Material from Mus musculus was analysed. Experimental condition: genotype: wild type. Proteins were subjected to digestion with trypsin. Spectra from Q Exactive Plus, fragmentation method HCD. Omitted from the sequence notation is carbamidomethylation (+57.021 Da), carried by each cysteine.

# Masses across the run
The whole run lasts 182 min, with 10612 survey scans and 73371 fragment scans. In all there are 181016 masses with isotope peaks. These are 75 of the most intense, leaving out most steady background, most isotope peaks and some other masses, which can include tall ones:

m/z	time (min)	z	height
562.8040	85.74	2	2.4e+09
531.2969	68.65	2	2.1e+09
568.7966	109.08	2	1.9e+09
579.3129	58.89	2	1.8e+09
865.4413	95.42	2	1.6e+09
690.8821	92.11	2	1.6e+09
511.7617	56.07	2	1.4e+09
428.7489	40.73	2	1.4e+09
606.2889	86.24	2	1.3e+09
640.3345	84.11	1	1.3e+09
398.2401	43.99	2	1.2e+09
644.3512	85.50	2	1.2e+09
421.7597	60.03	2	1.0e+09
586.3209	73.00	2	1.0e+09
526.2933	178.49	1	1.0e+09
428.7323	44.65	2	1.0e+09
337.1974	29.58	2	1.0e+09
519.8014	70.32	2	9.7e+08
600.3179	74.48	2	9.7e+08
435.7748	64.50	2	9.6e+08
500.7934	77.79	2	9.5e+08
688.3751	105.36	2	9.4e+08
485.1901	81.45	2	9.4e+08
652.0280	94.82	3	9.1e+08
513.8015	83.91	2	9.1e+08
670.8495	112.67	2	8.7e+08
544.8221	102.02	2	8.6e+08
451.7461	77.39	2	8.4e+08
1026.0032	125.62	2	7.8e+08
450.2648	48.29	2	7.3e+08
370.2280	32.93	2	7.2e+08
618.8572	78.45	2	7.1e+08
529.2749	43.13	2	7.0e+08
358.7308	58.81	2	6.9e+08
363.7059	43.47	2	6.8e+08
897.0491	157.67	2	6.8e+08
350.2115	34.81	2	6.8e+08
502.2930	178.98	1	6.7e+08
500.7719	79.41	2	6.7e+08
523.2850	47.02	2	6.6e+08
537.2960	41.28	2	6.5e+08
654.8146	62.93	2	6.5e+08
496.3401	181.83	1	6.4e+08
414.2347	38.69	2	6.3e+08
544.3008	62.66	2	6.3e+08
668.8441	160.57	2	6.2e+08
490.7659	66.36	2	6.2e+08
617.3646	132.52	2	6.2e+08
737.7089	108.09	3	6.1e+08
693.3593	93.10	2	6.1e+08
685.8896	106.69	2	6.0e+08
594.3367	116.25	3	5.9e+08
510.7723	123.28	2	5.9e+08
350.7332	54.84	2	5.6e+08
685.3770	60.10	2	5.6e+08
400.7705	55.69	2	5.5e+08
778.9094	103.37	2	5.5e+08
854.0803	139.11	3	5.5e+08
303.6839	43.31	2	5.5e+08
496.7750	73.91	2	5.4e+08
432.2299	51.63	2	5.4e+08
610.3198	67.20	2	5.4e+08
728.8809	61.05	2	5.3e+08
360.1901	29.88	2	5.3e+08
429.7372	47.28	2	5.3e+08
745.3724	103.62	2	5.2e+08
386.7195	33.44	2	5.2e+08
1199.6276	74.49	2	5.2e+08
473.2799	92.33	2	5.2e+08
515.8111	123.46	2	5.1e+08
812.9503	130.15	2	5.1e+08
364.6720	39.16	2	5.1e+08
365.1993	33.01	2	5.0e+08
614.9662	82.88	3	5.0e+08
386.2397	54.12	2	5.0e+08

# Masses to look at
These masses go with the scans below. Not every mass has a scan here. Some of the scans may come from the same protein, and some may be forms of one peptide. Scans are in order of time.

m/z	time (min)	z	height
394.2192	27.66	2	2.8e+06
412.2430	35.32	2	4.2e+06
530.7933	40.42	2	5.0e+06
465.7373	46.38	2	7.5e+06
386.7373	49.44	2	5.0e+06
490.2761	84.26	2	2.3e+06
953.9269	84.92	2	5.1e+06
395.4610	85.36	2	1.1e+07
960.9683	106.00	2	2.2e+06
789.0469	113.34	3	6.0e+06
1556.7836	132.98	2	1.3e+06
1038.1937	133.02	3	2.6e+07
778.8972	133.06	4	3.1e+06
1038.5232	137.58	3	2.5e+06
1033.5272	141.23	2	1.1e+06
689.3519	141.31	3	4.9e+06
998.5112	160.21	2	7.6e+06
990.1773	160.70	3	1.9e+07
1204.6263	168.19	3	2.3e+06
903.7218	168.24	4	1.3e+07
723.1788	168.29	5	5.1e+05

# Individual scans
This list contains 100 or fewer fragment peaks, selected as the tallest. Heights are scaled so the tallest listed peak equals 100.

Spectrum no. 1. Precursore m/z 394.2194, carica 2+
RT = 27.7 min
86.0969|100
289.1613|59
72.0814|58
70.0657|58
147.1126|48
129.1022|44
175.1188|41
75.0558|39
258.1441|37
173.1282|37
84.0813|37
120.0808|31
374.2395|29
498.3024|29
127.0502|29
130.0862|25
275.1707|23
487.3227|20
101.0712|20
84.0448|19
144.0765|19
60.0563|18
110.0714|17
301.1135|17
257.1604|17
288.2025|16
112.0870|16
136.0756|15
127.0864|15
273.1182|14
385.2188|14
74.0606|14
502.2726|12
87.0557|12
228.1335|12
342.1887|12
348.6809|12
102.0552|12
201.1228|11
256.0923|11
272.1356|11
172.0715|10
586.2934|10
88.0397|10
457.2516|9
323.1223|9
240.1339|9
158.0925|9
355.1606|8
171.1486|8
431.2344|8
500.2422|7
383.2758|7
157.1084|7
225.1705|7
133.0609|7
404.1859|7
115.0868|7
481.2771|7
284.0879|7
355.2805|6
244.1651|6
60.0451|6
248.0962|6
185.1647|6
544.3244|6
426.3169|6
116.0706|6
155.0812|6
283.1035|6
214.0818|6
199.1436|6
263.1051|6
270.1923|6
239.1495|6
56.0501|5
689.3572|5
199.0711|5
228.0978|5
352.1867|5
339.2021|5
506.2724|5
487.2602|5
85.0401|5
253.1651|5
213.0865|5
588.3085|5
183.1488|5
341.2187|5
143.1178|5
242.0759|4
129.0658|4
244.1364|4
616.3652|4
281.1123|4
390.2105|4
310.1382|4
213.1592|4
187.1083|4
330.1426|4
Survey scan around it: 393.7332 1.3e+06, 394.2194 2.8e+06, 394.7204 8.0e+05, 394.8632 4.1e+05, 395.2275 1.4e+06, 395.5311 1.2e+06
Annotation: -
Shortlist: unidentified

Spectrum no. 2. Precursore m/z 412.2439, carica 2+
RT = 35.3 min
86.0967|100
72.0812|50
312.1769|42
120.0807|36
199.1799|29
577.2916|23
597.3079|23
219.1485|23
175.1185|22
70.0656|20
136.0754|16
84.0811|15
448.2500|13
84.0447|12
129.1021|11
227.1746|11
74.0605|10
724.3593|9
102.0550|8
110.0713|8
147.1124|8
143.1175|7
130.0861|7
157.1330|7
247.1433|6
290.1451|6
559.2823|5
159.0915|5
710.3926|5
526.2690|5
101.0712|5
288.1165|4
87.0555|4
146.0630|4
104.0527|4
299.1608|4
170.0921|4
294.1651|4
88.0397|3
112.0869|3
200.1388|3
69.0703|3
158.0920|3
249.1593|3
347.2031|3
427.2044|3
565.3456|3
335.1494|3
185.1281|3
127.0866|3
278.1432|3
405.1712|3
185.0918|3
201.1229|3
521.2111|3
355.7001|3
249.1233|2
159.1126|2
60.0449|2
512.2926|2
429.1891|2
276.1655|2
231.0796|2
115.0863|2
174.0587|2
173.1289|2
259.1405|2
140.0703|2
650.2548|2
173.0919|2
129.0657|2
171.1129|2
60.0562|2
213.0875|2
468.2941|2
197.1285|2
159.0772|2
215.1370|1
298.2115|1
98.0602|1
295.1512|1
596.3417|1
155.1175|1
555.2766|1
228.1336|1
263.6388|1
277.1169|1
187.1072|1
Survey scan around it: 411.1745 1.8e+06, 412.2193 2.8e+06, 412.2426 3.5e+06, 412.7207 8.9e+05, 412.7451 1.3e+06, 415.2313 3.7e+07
Annotation:
72.08: immonium V
86.10: immonium L/I
88.04: immonium D
110.07: immonium H
112.09: immonium R-NH3
143.12: AV-CO internal
157.13: LA-CO internal
158.09: y1-NH3
171.11: AV internal
175.12: y1
185.13: LA internal
199.18: a2
227.17: b2
263.64: y4 2+
294.17: y2-H2O
295.15: y2-NH3
298.21: b3
299.16: y5 2+
312.18: y2
355.70: y6 2+
427.20: y3
526.27: y4
597.31: y5
710.39: y6
Shortlist: {"ILAVDHR": 0.99}
Source protein: Quinone oxidoreductase-like protein 2 (Cryzl2, Q3UNZ8)

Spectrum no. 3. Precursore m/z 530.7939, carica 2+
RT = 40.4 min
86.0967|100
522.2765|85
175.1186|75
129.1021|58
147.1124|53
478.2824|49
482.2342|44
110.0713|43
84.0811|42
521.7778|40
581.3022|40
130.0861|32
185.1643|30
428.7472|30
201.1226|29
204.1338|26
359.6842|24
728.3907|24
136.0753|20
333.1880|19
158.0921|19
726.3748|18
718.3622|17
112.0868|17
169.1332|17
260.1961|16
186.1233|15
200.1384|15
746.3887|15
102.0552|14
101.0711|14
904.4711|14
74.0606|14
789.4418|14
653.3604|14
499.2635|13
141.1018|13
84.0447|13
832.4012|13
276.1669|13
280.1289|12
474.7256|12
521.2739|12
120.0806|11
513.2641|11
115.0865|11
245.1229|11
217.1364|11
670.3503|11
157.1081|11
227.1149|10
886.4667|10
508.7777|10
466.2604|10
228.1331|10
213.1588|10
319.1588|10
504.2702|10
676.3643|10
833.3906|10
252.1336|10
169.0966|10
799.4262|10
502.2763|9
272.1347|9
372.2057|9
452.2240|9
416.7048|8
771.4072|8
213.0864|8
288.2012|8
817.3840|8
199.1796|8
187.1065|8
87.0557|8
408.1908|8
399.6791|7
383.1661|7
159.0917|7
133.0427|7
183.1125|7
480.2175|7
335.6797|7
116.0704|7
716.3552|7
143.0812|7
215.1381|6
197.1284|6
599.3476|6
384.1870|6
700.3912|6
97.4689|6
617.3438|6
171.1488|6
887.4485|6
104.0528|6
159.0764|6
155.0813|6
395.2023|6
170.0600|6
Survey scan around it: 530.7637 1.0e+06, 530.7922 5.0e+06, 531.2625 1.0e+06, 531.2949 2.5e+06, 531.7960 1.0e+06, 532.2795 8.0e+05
Annotation:
74.06: immonium T
84.04: immonium E-H2O
86.10: immonium L/I
102.06: immonium E
112.09: immonium R-NH3
157.11: y1-H2O
158.09: y1-NH3
175.12: y1
245.12: y2-NH3
272.13: b2
333.19: y3
521.78: p-H2O 2+
522.28: p-NH3 2+
599.35: b5
676.36: y6
728.39: b6
789.44: y7
799.43: b7
886.47: b8
887.45: y8-NH3
904.47: y8
Shortlist: {"RDITLEASR": 0.90}
Source protein: Serine/threonine-protein phosphatase 2A 55 kDa regulatory subunit B alpha isoform (Ppp2r2a, Q6P1F6)

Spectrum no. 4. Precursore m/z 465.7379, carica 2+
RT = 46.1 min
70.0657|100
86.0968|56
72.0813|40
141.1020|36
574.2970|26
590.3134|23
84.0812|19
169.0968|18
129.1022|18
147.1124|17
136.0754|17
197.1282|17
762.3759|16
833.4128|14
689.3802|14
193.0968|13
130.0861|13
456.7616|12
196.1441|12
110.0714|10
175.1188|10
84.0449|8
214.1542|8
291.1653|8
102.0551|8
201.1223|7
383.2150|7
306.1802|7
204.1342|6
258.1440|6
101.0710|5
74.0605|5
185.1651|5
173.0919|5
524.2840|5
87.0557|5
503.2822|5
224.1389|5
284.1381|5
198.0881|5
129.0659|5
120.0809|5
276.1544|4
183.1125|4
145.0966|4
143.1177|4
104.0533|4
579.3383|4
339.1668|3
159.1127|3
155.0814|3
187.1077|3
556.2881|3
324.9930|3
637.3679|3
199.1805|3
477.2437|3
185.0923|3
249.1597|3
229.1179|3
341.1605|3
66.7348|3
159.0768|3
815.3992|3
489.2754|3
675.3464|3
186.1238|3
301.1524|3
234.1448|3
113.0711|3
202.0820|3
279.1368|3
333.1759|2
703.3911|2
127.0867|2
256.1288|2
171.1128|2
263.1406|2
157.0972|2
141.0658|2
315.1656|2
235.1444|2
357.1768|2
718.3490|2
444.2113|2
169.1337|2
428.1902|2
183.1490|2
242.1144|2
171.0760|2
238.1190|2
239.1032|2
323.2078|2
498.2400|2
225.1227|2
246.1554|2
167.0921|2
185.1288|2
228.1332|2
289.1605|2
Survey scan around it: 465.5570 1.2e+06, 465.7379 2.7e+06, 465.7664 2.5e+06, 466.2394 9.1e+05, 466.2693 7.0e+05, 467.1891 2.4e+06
Annotation: -
Shortlist: unknown

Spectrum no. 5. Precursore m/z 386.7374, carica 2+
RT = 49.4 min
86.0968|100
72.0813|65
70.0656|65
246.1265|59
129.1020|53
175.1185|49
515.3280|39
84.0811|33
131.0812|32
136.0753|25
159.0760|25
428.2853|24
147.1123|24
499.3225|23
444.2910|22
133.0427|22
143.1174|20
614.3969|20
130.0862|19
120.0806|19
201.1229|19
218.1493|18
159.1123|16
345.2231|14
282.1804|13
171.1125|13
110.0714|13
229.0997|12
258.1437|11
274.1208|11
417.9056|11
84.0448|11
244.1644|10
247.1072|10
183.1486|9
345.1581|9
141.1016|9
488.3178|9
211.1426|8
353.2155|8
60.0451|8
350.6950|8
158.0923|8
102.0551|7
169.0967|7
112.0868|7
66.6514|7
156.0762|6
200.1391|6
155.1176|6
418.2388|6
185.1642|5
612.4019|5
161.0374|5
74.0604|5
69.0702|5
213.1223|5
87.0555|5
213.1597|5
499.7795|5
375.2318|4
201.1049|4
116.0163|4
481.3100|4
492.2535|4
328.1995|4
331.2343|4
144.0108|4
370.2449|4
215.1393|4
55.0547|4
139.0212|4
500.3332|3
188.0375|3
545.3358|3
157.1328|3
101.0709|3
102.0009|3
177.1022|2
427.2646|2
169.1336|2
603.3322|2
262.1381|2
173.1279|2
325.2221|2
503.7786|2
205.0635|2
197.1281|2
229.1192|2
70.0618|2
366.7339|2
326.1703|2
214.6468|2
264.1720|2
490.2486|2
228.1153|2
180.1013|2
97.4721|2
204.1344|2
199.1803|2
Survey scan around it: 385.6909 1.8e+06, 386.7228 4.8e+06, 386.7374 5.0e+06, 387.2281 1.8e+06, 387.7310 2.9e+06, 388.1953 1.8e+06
Annotation:
60.05: a1
72.08: immonium V
86.10: immonium L/I
112.09: immonium R-NH3
131.08: a2
158.09: y1-NH3
159.08: b2
175.12: y1
258.14: b3
328.20: y3-NH3
345.22: y3
427.26: y4-NH3
444.29: y4
515.33: y5
614.40: y6
Shortlist: {"SAVAVGLR": 0.95}
Source protein: Trifunctional enzyme subunit alpha, mitochondrial (Hadha, Q8BMS1)

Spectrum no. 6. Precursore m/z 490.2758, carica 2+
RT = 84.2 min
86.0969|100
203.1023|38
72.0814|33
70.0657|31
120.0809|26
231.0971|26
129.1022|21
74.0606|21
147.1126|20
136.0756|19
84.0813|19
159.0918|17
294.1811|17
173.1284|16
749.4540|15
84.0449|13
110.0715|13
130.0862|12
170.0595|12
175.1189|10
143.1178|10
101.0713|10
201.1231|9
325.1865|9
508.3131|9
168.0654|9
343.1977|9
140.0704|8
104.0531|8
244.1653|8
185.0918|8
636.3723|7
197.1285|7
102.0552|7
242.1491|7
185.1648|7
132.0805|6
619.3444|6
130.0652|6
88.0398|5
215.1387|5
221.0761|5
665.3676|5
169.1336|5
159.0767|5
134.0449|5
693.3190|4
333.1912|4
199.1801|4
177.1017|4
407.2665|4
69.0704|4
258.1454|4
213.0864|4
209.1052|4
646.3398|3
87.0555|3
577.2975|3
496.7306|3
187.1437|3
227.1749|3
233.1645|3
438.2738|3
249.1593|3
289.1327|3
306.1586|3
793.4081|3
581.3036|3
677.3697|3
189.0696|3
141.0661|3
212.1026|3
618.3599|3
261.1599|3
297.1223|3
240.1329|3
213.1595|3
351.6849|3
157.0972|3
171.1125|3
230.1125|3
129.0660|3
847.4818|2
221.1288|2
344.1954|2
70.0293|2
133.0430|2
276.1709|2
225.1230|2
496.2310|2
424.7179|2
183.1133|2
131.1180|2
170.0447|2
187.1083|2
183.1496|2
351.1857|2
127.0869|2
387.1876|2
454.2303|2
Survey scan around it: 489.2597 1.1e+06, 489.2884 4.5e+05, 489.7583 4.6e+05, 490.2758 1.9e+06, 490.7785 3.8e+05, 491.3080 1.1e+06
Annotation:
74.06: a1
84.04: immonium E-H2O
84.08: immonium K-NH3
86.10: immonium L/I
101.07: immonium Q
102.06: immonium E
120.08: immonium F
129.10: y1-H2O
130.09: y1-NH3
147.11: y1
203.10: a2
213.09: b2-H2O
231.10: b2
276.17: y2-H2O
294.18: y2
325.19: IQT-H2O internal
343.20: IQT internal
407.27: y3
454.23: b4-H2O
508.31: y4
618.36: y5-H2O
619.34: y5-NH3
636.37: y5
749.45: y6
Shortlist: {"TEIQTIFK": 0.99}
Source protein: ADP-ribosylation factor GTPase-activating protein 2 (Arfgap2, Q99K28)

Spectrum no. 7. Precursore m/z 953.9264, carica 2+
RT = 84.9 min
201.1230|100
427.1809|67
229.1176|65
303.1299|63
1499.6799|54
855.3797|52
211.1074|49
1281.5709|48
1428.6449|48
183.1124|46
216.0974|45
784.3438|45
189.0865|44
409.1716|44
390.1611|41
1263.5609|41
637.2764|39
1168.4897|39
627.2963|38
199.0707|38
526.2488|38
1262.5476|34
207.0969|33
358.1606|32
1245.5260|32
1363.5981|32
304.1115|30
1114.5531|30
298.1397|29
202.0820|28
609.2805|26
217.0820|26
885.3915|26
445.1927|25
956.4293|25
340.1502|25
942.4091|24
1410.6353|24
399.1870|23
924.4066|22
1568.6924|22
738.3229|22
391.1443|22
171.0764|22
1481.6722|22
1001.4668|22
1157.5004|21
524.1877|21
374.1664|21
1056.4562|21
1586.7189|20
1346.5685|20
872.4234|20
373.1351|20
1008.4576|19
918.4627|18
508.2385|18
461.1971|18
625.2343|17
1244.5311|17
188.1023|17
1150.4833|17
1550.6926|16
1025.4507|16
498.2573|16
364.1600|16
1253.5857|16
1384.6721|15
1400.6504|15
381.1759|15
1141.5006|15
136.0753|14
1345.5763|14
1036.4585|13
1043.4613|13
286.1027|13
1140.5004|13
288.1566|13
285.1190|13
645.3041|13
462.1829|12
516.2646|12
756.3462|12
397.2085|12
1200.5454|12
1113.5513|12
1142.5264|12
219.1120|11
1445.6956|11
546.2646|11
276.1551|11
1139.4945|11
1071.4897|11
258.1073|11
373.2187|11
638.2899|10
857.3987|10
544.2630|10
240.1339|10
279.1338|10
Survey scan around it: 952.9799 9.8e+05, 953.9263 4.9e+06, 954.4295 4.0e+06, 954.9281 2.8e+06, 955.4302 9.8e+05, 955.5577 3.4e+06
Annotation:
188.10: NT-CO internal
189.09: y2-H2O
199.07: ES-H2O internal
201.12: a2
202.08: SN internal
207.10: y2
211.11: b2-H2O
216.10: NT internal
217.08: ES internal
219.11: FA internal
229.12: b2
288.16: SVT internal
303.13: y3-H2O
304.11: y3-NH3
340.15: b3-H2O
358.16: b3
364.16: PEH internal
374.17: ASNT internal
390.16: y4-H2O
391.14: y4-NH3
427.18: b4-H2O
445.19: b4
461.20: y5-H2O
462.18: y5-NH3
516.26: a5
524.19: PEHC internal
526.25: b5-H2O
544.26: b5
627.30: b6-H2O
637.28: PEHCI internal
645.30: b6
784.34: PEHCIF internal
1008.46: b9
1036.46: y9
1140.50: a10
1141.50: a10 iso1
1150.48: b10-H2O
1168.49: b10
1244.53: y11-H2O
1245.53: y11-NH3
1253.59: a11
1262.55: y11
1263.56: b11-H2O
1281.57: b11
1345.58: y12-H2O
1346.57: y12-NH3
1363.60: y12
1400.65: a12
1410.64: b12-H2O
1428.64: b12
1481.67: b13-H2O
1499.68: b13
1568.69: b14-H2O
1586.72: b14
Shortlist: {"EVESVTPEHCIFASNTS": 0.99}
Source protein: Trifunctional enzyme subunit alpha, mitochondrial (Hadha, Q8BMS1)

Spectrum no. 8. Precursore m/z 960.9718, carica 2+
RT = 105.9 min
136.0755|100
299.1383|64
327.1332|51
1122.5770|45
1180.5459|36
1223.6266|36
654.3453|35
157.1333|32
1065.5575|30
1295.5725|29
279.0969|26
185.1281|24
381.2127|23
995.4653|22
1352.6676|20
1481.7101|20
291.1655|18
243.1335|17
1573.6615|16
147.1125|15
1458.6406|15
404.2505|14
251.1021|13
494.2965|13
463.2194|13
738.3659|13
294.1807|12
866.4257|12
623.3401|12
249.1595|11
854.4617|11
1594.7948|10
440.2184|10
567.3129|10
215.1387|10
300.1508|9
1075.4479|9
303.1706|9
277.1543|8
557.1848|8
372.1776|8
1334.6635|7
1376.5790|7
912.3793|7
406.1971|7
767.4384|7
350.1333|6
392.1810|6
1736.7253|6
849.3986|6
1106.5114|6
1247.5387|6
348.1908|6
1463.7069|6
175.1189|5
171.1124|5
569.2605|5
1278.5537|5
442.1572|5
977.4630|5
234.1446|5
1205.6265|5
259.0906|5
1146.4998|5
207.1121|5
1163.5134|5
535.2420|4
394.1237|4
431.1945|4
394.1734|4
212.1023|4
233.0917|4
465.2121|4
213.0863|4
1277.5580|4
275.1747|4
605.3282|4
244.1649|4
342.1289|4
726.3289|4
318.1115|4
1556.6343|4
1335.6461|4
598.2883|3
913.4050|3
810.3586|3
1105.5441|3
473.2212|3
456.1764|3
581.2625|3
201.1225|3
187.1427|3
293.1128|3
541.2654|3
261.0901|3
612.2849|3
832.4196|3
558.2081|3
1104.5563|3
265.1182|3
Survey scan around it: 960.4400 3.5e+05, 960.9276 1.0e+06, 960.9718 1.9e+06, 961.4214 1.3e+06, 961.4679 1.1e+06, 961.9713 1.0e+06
Annotation:
136.08: immonium Y
147.11: y1
171.11: LG internal
201.12: SI internal
212.10: PN internal
215.14: LE-CO internal
233.09: SY-H2O internal
234.14: y2
243.13: LE internal
249.16: YL-CO internal
251.10: SY internal
259.09: EE internal
277.15: YL internal
291.17: y3
299.14: a2
327.13: b2
372.18: LEE internal
404.25: y4
406.20: YLE internal
440.22: b3
473.22: LEET internal
535.24: YLEE internal
541.27: a4
567.31: y5
569.26: b4
654.35: y6
854.46: y8
1065.56: y10
1105.54: y11-NH3
1122.58: y11
1223.63: y12
1334.66: y13-H2O
1335.65: y13-NH3
1352.67: y13
1463.71: y14-H2O
1481.71: y14
1594.79: y15
Shortlist: {"YYLEETGPNSISYLGSK": 0.90}
Source protein: Malonyl-CoA decarboxylase, mitochondrial (Mlycd, Q99J39)
Probable second peptide in the scan: ALYDYDGQEQDELSFK (2+), giving b2 185.13, y2 294.18, b3 348.19, y3 381.21, b4 463.22, y4 494.30, y5 623.34, y6 738.37, y7 866.43, y8 995.47, y10 1180.55, y11 1295.57, y12 1458.64, y13 1573.66, y14 1736.73

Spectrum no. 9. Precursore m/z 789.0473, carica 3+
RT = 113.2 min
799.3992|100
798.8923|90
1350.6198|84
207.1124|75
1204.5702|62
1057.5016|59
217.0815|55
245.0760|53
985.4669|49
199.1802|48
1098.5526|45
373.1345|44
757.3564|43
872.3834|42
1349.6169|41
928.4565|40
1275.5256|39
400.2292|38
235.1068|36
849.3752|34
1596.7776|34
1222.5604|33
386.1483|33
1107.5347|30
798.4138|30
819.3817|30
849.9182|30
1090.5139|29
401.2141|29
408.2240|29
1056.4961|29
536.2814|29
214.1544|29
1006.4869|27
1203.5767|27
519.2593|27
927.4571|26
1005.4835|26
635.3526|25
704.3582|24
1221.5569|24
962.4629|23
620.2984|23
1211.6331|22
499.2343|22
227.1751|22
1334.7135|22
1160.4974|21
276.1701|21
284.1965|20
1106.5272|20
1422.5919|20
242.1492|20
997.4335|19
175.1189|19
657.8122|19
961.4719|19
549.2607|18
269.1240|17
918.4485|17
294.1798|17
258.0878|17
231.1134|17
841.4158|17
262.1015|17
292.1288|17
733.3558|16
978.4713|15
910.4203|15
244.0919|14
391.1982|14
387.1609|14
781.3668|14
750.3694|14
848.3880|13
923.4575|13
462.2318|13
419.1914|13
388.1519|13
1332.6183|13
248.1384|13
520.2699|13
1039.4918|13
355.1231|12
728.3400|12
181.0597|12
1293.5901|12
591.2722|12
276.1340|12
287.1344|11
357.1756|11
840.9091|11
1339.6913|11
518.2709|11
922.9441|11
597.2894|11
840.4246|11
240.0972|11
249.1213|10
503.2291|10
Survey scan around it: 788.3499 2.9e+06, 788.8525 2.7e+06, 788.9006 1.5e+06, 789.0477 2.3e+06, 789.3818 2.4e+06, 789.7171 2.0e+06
Annotation:
207.11: a2
235.11: b2
269.12: GTQ-H2O internal
287.13: GTQ internal
292.13: b3
386.15: PCQ internal
387.16: ANNS internal
499.23: PCQL internal
549.26: y5
620.30: y6
750.37: y13 2+
757.36: y7
798.89: y14 2+
799.40: y14 2+ iso1
840.91: y15-NH3 2+
841.42: y15-NH3 2+ iso1
848.39: b8-H2O
849.38: b8-NH3
872.38: y8
922.94: y16 2+
978.47: y17-NH3 2+
985.47: y9
1098.55: y10
1211.63: y11
1339.69: y12
1596.78: y14
Shortlist: {"AYGTQFTPCQLLLDHANNSSK": 0.99}
Source protein: Trifunctional enzyme subunit alpha, mitochondrial (Hadha, Q8BMS1)

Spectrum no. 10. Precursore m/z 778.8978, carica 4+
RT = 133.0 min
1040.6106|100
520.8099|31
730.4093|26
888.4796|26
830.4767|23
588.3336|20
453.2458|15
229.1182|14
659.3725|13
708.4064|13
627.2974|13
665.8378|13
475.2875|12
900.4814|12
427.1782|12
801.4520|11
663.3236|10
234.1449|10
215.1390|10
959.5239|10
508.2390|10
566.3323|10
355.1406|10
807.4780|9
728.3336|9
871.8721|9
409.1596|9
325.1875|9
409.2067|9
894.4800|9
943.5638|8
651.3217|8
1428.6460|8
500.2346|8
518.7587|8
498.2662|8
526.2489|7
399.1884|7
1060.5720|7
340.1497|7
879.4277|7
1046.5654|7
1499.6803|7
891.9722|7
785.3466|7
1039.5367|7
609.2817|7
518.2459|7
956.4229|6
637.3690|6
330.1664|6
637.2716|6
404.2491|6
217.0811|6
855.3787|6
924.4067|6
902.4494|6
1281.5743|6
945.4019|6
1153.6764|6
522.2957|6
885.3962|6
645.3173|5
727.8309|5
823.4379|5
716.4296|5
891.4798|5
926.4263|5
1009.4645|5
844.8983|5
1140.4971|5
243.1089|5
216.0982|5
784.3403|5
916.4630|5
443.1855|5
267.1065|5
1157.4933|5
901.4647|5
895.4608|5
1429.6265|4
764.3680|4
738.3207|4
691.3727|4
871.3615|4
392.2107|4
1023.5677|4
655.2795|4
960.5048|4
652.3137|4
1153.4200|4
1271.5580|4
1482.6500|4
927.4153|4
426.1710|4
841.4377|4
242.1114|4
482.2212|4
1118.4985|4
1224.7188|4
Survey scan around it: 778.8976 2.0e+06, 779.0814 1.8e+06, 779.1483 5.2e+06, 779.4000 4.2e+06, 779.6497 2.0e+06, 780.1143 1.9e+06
Relative to scan 7, this peptide measures about 1205.72 Da heavier. Shared peaks include scan 7's b2, b6, b11, b12 and b13.
Annotation:
229.12: b2
234.14: y2
325.19: PIN internal
330.17: a3
340.15: b3-H2O
404.25: y4
427.18: b4-H2O
453.25: PINQ internal
475.29: y5
520.81: y10 2+
526.25: b5-H2O
566.33: PINQI internal
627.30: b6-H2O
637.27: PEHCI internal
637.37: PINQIA internal
645.32: b6
716.43: y7
784.34: PEHCIF internal
823.44: y23 3+
830.48: y8
943.56: y9
1023.57: y10-NH3
1040.61: y10
1153.68: y11
1224.72: y12
1281.57: b11
1428.65: b12
1499.68: b13
Shortlist: {"EVESVTPEHCIFASNTSALPINQIAAVSK": 0.99}
Source protein: Trifunctional enzyme subunit alpha, mitochondrial (Hadha, Q8BMS1)

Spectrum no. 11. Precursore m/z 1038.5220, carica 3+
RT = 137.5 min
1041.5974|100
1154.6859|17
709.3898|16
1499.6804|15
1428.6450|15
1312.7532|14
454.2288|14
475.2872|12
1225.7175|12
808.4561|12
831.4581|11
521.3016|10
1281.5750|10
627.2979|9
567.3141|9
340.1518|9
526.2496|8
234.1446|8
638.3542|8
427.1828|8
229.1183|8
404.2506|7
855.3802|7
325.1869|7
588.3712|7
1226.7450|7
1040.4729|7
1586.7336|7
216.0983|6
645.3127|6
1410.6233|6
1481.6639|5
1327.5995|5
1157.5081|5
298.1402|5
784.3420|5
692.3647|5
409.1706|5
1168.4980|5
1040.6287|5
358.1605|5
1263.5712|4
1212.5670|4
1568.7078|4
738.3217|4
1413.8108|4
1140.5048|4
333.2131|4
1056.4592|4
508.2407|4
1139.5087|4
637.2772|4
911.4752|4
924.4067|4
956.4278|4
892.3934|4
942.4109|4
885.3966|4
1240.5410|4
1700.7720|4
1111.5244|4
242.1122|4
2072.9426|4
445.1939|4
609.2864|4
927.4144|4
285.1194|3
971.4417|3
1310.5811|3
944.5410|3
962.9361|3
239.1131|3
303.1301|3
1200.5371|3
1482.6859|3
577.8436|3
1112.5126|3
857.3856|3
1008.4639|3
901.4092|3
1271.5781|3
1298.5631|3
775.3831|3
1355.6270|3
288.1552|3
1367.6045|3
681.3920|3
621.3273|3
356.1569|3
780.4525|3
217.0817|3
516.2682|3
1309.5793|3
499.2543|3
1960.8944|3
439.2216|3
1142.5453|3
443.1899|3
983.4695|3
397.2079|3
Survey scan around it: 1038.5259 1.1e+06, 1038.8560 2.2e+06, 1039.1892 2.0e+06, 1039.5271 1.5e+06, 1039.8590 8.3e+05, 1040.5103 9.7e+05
Compared with scan 10, the neutral mass is about 0.98 Da heavier. The peaks in common include scan 10's b2, b6, b11, b12, b13, y2, y4 and y5. Moved by the same mass, divided by the ion's charge: scan 10's y8 to 831.46, y9 to 944.54, y10 to 1041.60, y10 2+ to 521.30, y12 to 1225.72.
Annotation:
216.10: NT internal
217.08: ES internal
229.12: b2
234.14: y2
285.12: SNT-H2O internal
288.16: SVT internal
303.13: SNT internal
333.21: y3
340.15: b3-H2O
358.16: b3
404.25: y4
427.18: b4-H2O
445.19: b4
454.23: PIN[Deamidated]Q internal
475.29: y5
521.30: y10 2+
526.25: b5-H2O
567.31: PIN[Deamidated]QI internal
577.84: y11 2+
588.37: y6
627.30: b6-H2O
637.28: PEHCI internal
638.35: PIN[Deamidated]QIA internal
645.31: b6
784.34: PEHCIF internal
831.46: y8
892.39: b16-H2O 2+
901.41: b16 2+
944.54: y9
971.44: b18-H2O 2+
1008.46: b9
1041.60: y10
1140.50: a10
1154.69: y11
1168.50: b10
1225.72: y12
1281.58: b11
1312.75: y13
1410.62: b12-H2O
1413.81: y14
1428.65: b12
1481.66: b13-H2O
1499.68: b13
1568.71: b14-H2O
1586.73: b14
1700.77: b15
2072.94: b19
Shortlist: {"EVESVTPEHCIFASNTSALPIN[Deamidated]QIAAVSK": 0.55, "EVESVTPEHCIFASNTSALPINQ[Deamidated]IAAVSK": 0.45}
The site of the modification is ambiguous.
Source protein: Trifunctional enzyme subunit alpha, mitochondrial (Hadha, Q8BMS1)

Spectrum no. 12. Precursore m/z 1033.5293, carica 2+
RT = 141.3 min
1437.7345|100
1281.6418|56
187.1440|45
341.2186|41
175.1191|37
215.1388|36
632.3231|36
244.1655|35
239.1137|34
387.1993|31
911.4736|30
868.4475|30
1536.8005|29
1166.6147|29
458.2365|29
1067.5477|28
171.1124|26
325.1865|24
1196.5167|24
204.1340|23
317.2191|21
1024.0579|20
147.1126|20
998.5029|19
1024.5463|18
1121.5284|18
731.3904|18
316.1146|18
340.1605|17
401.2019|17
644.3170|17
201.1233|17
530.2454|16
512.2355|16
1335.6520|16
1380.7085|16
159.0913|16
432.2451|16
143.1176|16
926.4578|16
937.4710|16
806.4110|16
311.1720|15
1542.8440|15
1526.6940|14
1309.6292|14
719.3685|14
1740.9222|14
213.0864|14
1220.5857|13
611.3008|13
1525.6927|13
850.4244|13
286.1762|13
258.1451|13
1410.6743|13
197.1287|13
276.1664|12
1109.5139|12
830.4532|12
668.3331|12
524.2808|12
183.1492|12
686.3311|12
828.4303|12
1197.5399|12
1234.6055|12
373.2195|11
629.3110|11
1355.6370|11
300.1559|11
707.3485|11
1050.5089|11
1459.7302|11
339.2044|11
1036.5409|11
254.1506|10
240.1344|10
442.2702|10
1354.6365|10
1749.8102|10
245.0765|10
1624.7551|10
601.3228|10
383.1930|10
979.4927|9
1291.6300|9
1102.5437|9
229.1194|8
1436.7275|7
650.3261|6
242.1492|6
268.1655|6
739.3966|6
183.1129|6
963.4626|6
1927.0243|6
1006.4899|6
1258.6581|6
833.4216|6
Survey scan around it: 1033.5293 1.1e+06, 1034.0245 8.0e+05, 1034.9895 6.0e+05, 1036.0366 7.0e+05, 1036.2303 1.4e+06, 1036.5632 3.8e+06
Annotation:
143.12: VA-CO internal
147.11: y1
171.11: VA internal
187.14: a2
197.13: b2-H2O
201.12: EV-CO internal
204.13: y2
215.14: b2
229.12: EV internal
245.08: DE internal
268.17: b3-H2O
286.18: b3
300.16: LAD internal
316.11: ADE internal
317.22: y3
383.19: b4-H2O
401.20: b4
432.25: y4
512.24: b5-H2O
530.25: b5
601.32: a6
611.30: b6-H2O
629.31: b6
632.32: y6
668.33: b13 2+
686.33: b7
719.37: y14 2+
731.39: y7
833.42: y16 2+
868.45: y8
926.46: y18 2+
1067.55: y10
1166.61: y11
1281.64: y12
1335.65: b13
1380.71: y13
1437.73: y14
1536.80: y15
Shortlist: {"TLADEVGVDVAQHVAEDLGK": 0.99}
Source protein: Trifunctional enzyme subunit alpha, mitochondrial (Hadha, Q8BMS1)

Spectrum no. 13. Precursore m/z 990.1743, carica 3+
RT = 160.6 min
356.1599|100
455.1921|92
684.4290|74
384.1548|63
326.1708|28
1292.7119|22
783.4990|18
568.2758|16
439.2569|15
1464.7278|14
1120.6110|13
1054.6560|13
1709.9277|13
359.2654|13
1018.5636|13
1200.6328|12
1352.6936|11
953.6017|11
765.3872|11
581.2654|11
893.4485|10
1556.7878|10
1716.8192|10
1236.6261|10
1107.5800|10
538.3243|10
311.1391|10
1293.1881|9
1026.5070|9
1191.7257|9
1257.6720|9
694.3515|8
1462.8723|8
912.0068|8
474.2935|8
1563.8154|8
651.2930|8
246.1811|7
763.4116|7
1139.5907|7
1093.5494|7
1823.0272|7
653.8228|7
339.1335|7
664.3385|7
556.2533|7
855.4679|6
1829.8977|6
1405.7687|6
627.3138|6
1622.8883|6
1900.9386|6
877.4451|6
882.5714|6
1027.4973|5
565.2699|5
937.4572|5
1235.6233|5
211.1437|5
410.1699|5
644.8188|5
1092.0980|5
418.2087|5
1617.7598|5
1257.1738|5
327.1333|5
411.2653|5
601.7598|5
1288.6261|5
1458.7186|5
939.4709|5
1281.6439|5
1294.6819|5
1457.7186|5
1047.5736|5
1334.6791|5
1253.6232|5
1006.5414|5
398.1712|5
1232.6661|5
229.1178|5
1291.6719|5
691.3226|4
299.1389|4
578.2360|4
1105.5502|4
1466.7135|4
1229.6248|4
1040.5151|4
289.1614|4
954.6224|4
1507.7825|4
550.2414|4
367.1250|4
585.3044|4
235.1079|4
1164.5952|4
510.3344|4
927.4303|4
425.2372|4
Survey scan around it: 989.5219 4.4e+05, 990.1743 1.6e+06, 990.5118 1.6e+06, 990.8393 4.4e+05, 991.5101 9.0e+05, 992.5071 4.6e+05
Annotation:
229.12: b2
289.16: y2
418.21: y3
565.27: b5
581.27: y4
644.82: b12-H2O 2+
653.82: b12 2+
664.34: b6
694.35: y5
763.41: b7
765.39: y6
877.45: b8
893.45: y7
1006.54: y8
1093.55: b20-H2O 2+
1105.55: b10
1107.58: y9
1229.62: y22-NH3 2+
1236.63: y10
1288.63: b12-H2O
1464.73: y12
1563.82: y13
Shortlist: {"DIQHAVVNLDNSVVDLETLQALYENR": 0.99}
Source protein: Formin-2 (Fmn2, Q9JL04)

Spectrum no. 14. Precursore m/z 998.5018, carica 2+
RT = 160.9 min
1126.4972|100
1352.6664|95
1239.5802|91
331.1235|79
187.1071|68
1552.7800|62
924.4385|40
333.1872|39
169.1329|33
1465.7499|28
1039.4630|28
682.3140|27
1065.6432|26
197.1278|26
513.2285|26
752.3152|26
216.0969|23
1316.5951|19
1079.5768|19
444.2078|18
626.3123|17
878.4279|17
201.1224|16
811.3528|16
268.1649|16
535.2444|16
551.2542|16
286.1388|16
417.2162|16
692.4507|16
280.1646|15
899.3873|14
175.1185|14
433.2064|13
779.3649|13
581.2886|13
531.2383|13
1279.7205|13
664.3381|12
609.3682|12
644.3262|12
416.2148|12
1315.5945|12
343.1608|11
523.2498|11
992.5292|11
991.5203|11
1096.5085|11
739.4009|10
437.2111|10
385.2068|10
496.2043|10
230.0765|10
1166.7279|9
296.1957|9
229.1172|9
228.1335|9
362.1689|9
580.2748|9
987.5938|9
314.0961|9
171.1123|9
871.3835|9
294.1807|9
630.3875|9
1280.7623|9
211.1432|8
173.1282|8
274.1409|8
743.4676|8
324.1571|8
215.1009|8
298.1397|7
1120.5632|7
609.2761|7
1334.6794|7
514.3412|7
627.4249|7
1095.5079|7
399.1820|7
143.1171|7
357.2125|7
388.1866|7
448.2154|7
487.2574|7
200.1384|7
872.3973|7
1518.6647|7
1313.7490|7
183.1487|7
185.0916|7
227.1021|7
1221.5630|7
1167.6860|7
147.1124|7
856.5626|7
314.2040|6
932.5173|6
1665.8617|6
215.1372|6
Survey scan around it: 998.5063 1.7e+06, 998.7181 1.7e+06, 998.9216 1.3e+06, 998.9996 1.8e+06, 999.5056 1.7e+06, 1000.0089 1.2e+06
Annotation:
173.13: IS-CO internal
175.12: y1
201.12: IS internal
216.10: b2
229.12: N[Deamidated]I internal
230.08: NN[Deamidated] internal
296.20: ISI-H2O internal
314.10: b3-NH3
314.20: ISI internal
331.12: b3
333.19: y3
343.16: NN[Deamidated]I internal
416.21: a4
444.21: b4
448.22: y4
513.23: b5-H2O
531.24: b5
535.24: y5
626.31: b6-H2O
644.33: b6
682.31: y6
739.40: b7-H2O
811.35: y7
924.44: y8
1039.46: y9
1126.50: y10
1221.56: y11-H2O
1239.58: y11
1352.67: y12
1465.75: y13
1552.78: y14
1665.86: y15
Shortlist: {"TNN[Deamidated]ISILLSDLEFSDTGR": 0.90, "TN[Deamidated]NISILLSDLEFSDTGR": 0.05}
The site of the modification is ambiguous.
Source protein: Sodium channel regulatory subunit beta-4 (Scn4b, Q7M729)

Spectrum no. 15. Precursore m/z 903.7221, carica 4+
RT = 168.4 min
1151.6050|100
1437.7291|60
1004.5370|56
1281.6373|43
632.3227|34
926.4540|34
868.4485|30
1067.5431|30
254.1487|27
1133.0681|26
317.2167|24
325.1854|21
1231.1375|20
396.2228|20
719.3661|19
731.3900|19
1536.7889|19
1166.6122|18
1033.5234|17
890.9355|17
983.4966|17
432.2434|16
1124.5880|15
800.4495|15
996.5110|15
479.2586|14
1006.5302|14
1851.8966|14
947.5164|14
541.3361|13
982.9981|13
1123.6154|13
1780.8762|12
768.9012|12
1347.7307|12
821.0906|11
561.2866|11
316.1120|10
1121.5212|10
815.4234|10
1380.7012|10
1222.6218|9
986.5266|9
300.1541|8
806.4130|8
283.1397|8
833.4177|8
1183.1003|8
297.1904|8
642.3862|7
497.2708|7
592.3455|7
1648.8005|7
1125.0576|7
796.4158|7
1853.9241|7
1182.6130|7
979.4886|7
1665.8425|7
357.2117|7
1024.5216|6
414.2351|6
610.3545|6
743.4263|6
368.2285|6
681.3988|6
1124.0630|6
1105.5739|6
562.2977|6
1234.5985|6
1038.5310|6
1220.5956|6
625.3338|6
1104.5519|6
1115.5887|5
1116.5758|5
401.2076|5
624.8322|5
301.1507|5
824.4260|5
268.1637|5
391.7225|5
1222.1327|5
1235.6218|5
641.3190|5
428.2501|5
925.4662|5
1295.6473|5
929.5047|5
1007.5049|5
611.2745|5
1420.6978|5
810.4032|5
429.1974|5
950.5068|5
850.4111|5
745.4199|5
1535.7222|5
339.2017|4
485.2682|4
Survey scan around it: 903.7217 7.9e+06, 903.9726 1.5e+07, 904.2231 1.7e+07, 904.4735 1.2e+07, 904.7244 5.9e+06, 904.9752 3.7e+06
Relative to scan 12, the neutral mass is about 1545.82 Da heavier. Shared peaks include that scan's y11, y12, y13, y14, y14 2+, y15, y16 2+ and y18 2+.
Annotation:
254.15: PVG internal
300.15: LDA internal
301.15: GAAT internal
316.11: ADE internal
317.22: y3
325.19: PVGA internal
339.20: b3-H2O
357.21: b3
391.72: b8-H2O 2+
396.22: PVGAA internal
414.24: y4-H2O
428.25: b4
429.20: LADE internal
432.24: y4
497.27: PVGAAT internal
541.34: b5
561.29: y5
624.83: b12 2+
625.33: b12 2+ iso1
632.32: y6
641.32: y12 2+
642.39: b6
719.37: y14 2+
731.39: y7
743.43: b7
768.90: y15 2+
800.45: b8
815.42: b17-H2O 2+
821.09: y25 3+
833.42: y16 2+
868.45: y8
890.94: y17 2+
926.45: y18 2+
929.50: b9-H2O
947.52: b9
979.49: y9-NH3
983.00: y19 2+
983.50: y19 2+ iso1
986.53: b10-H2O
996.51: y9
1004.54: b10
1024.52: y31 3+
1033.52: y20 2+
1038.53: b21 2+
1067.54: y10
1104.55: y22 2+
1116.58: b23 2+
1123.62: a11
1124.06: y23-H2O 2+
1133.07: y23 2+
1151.61: b11
1166.61: y11
1182.61: y24 2+
1222.13: y25-H2O 2+
1222.62: y25-NH3 2+
1231.14: y25 2+
1281.64: y12
1295.65: y26-H2O 2+
1347.73: b13
1380.70: y13
1420.70: y14-NH3
1437.73: y14
1536.79: y15
1648.80: y16-NH3
1665.84: y16
1780.88: y17
1851.90: y18
Shortlist: {"KLDALTTGFGFPVGAATLADEVGVDVAQHVAEDLGK": 0.99}
Source protein: Trifunctional enzyme subunit alpha, mitochondrial (Hadha, Q8BMS1)

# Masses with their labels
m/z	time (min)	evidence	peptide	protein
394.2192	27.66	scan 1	unknown	-
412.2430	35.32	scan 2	ILAVDHR	Cryzl2
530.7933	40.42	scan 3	RDITLEASR	Ppp2r2a
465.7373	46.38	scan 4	unknown	-
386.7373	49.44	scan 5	SAVAVGLR	Hadha
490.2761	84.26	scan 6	TEIQTIFK	Arfgap2
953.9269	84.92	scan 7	EVESVTPEHCIFASNTS	Hadha
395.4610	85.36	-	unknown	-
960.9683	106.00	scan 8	YYLEETGPNSISYLGSK	Mlycd
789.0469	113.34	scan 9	AYGTQFTPCQLLLDHANNSSK	Hadha
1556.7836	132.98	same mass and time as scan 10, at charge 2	EVESVTPEHCIFASNTSALPINQIAAVSK	Hadha
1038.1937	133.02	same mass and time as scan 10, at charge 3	EVESVTPEHCIFASNTSALPINQIAAVSK	Hadha
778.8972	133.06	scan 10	EVESVTPEHCIFASNTSALPINQIAAVSK	Hadha
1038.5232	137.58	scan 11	EVESVTPEHCIFASNTSALPIN[Deamidated]QIAAVSK (site uncertain)	Hadha
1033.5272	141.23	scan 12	TLADEVGVDVAQHVAEDLGK	Hadha
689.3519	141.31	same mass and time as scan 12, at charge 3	TLADEVGVDVAQHVAEDLGK	Hadha
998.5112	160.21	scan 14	TNN[Deamidated]ISILLSDLEFSDTGR (site uncertain)	Scn4b
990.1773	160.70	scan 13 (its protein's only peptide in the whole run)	DIQHAVVNLDNSVVDLETLQALYENR	Fmn2 (rests on one peptide)
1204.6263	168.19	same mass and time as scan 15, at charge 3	KLDALTTGFGFPVGAATLADEVGVDVAQHVAEDLGK	Hadha
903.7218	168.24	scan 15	KLDALTTGFGFPVGAATLADEVGVDVAQHVAEDLGK	Hadha
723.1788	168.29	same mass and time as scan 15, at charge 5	KLDALTTGFGFPVGAATLADEVGVDVAQHVAEDLGK	Hadha

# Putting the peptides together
- Scans 5, 7, 9, 10, 11, 12 and 15: 6 peptides of Trifunctional enzyme subunit alpha, mitochondrial (Hadha, Q8BMS1). These scans cover residues 461-489, 524-531, 570-605 and 739-759 of its 763 residues.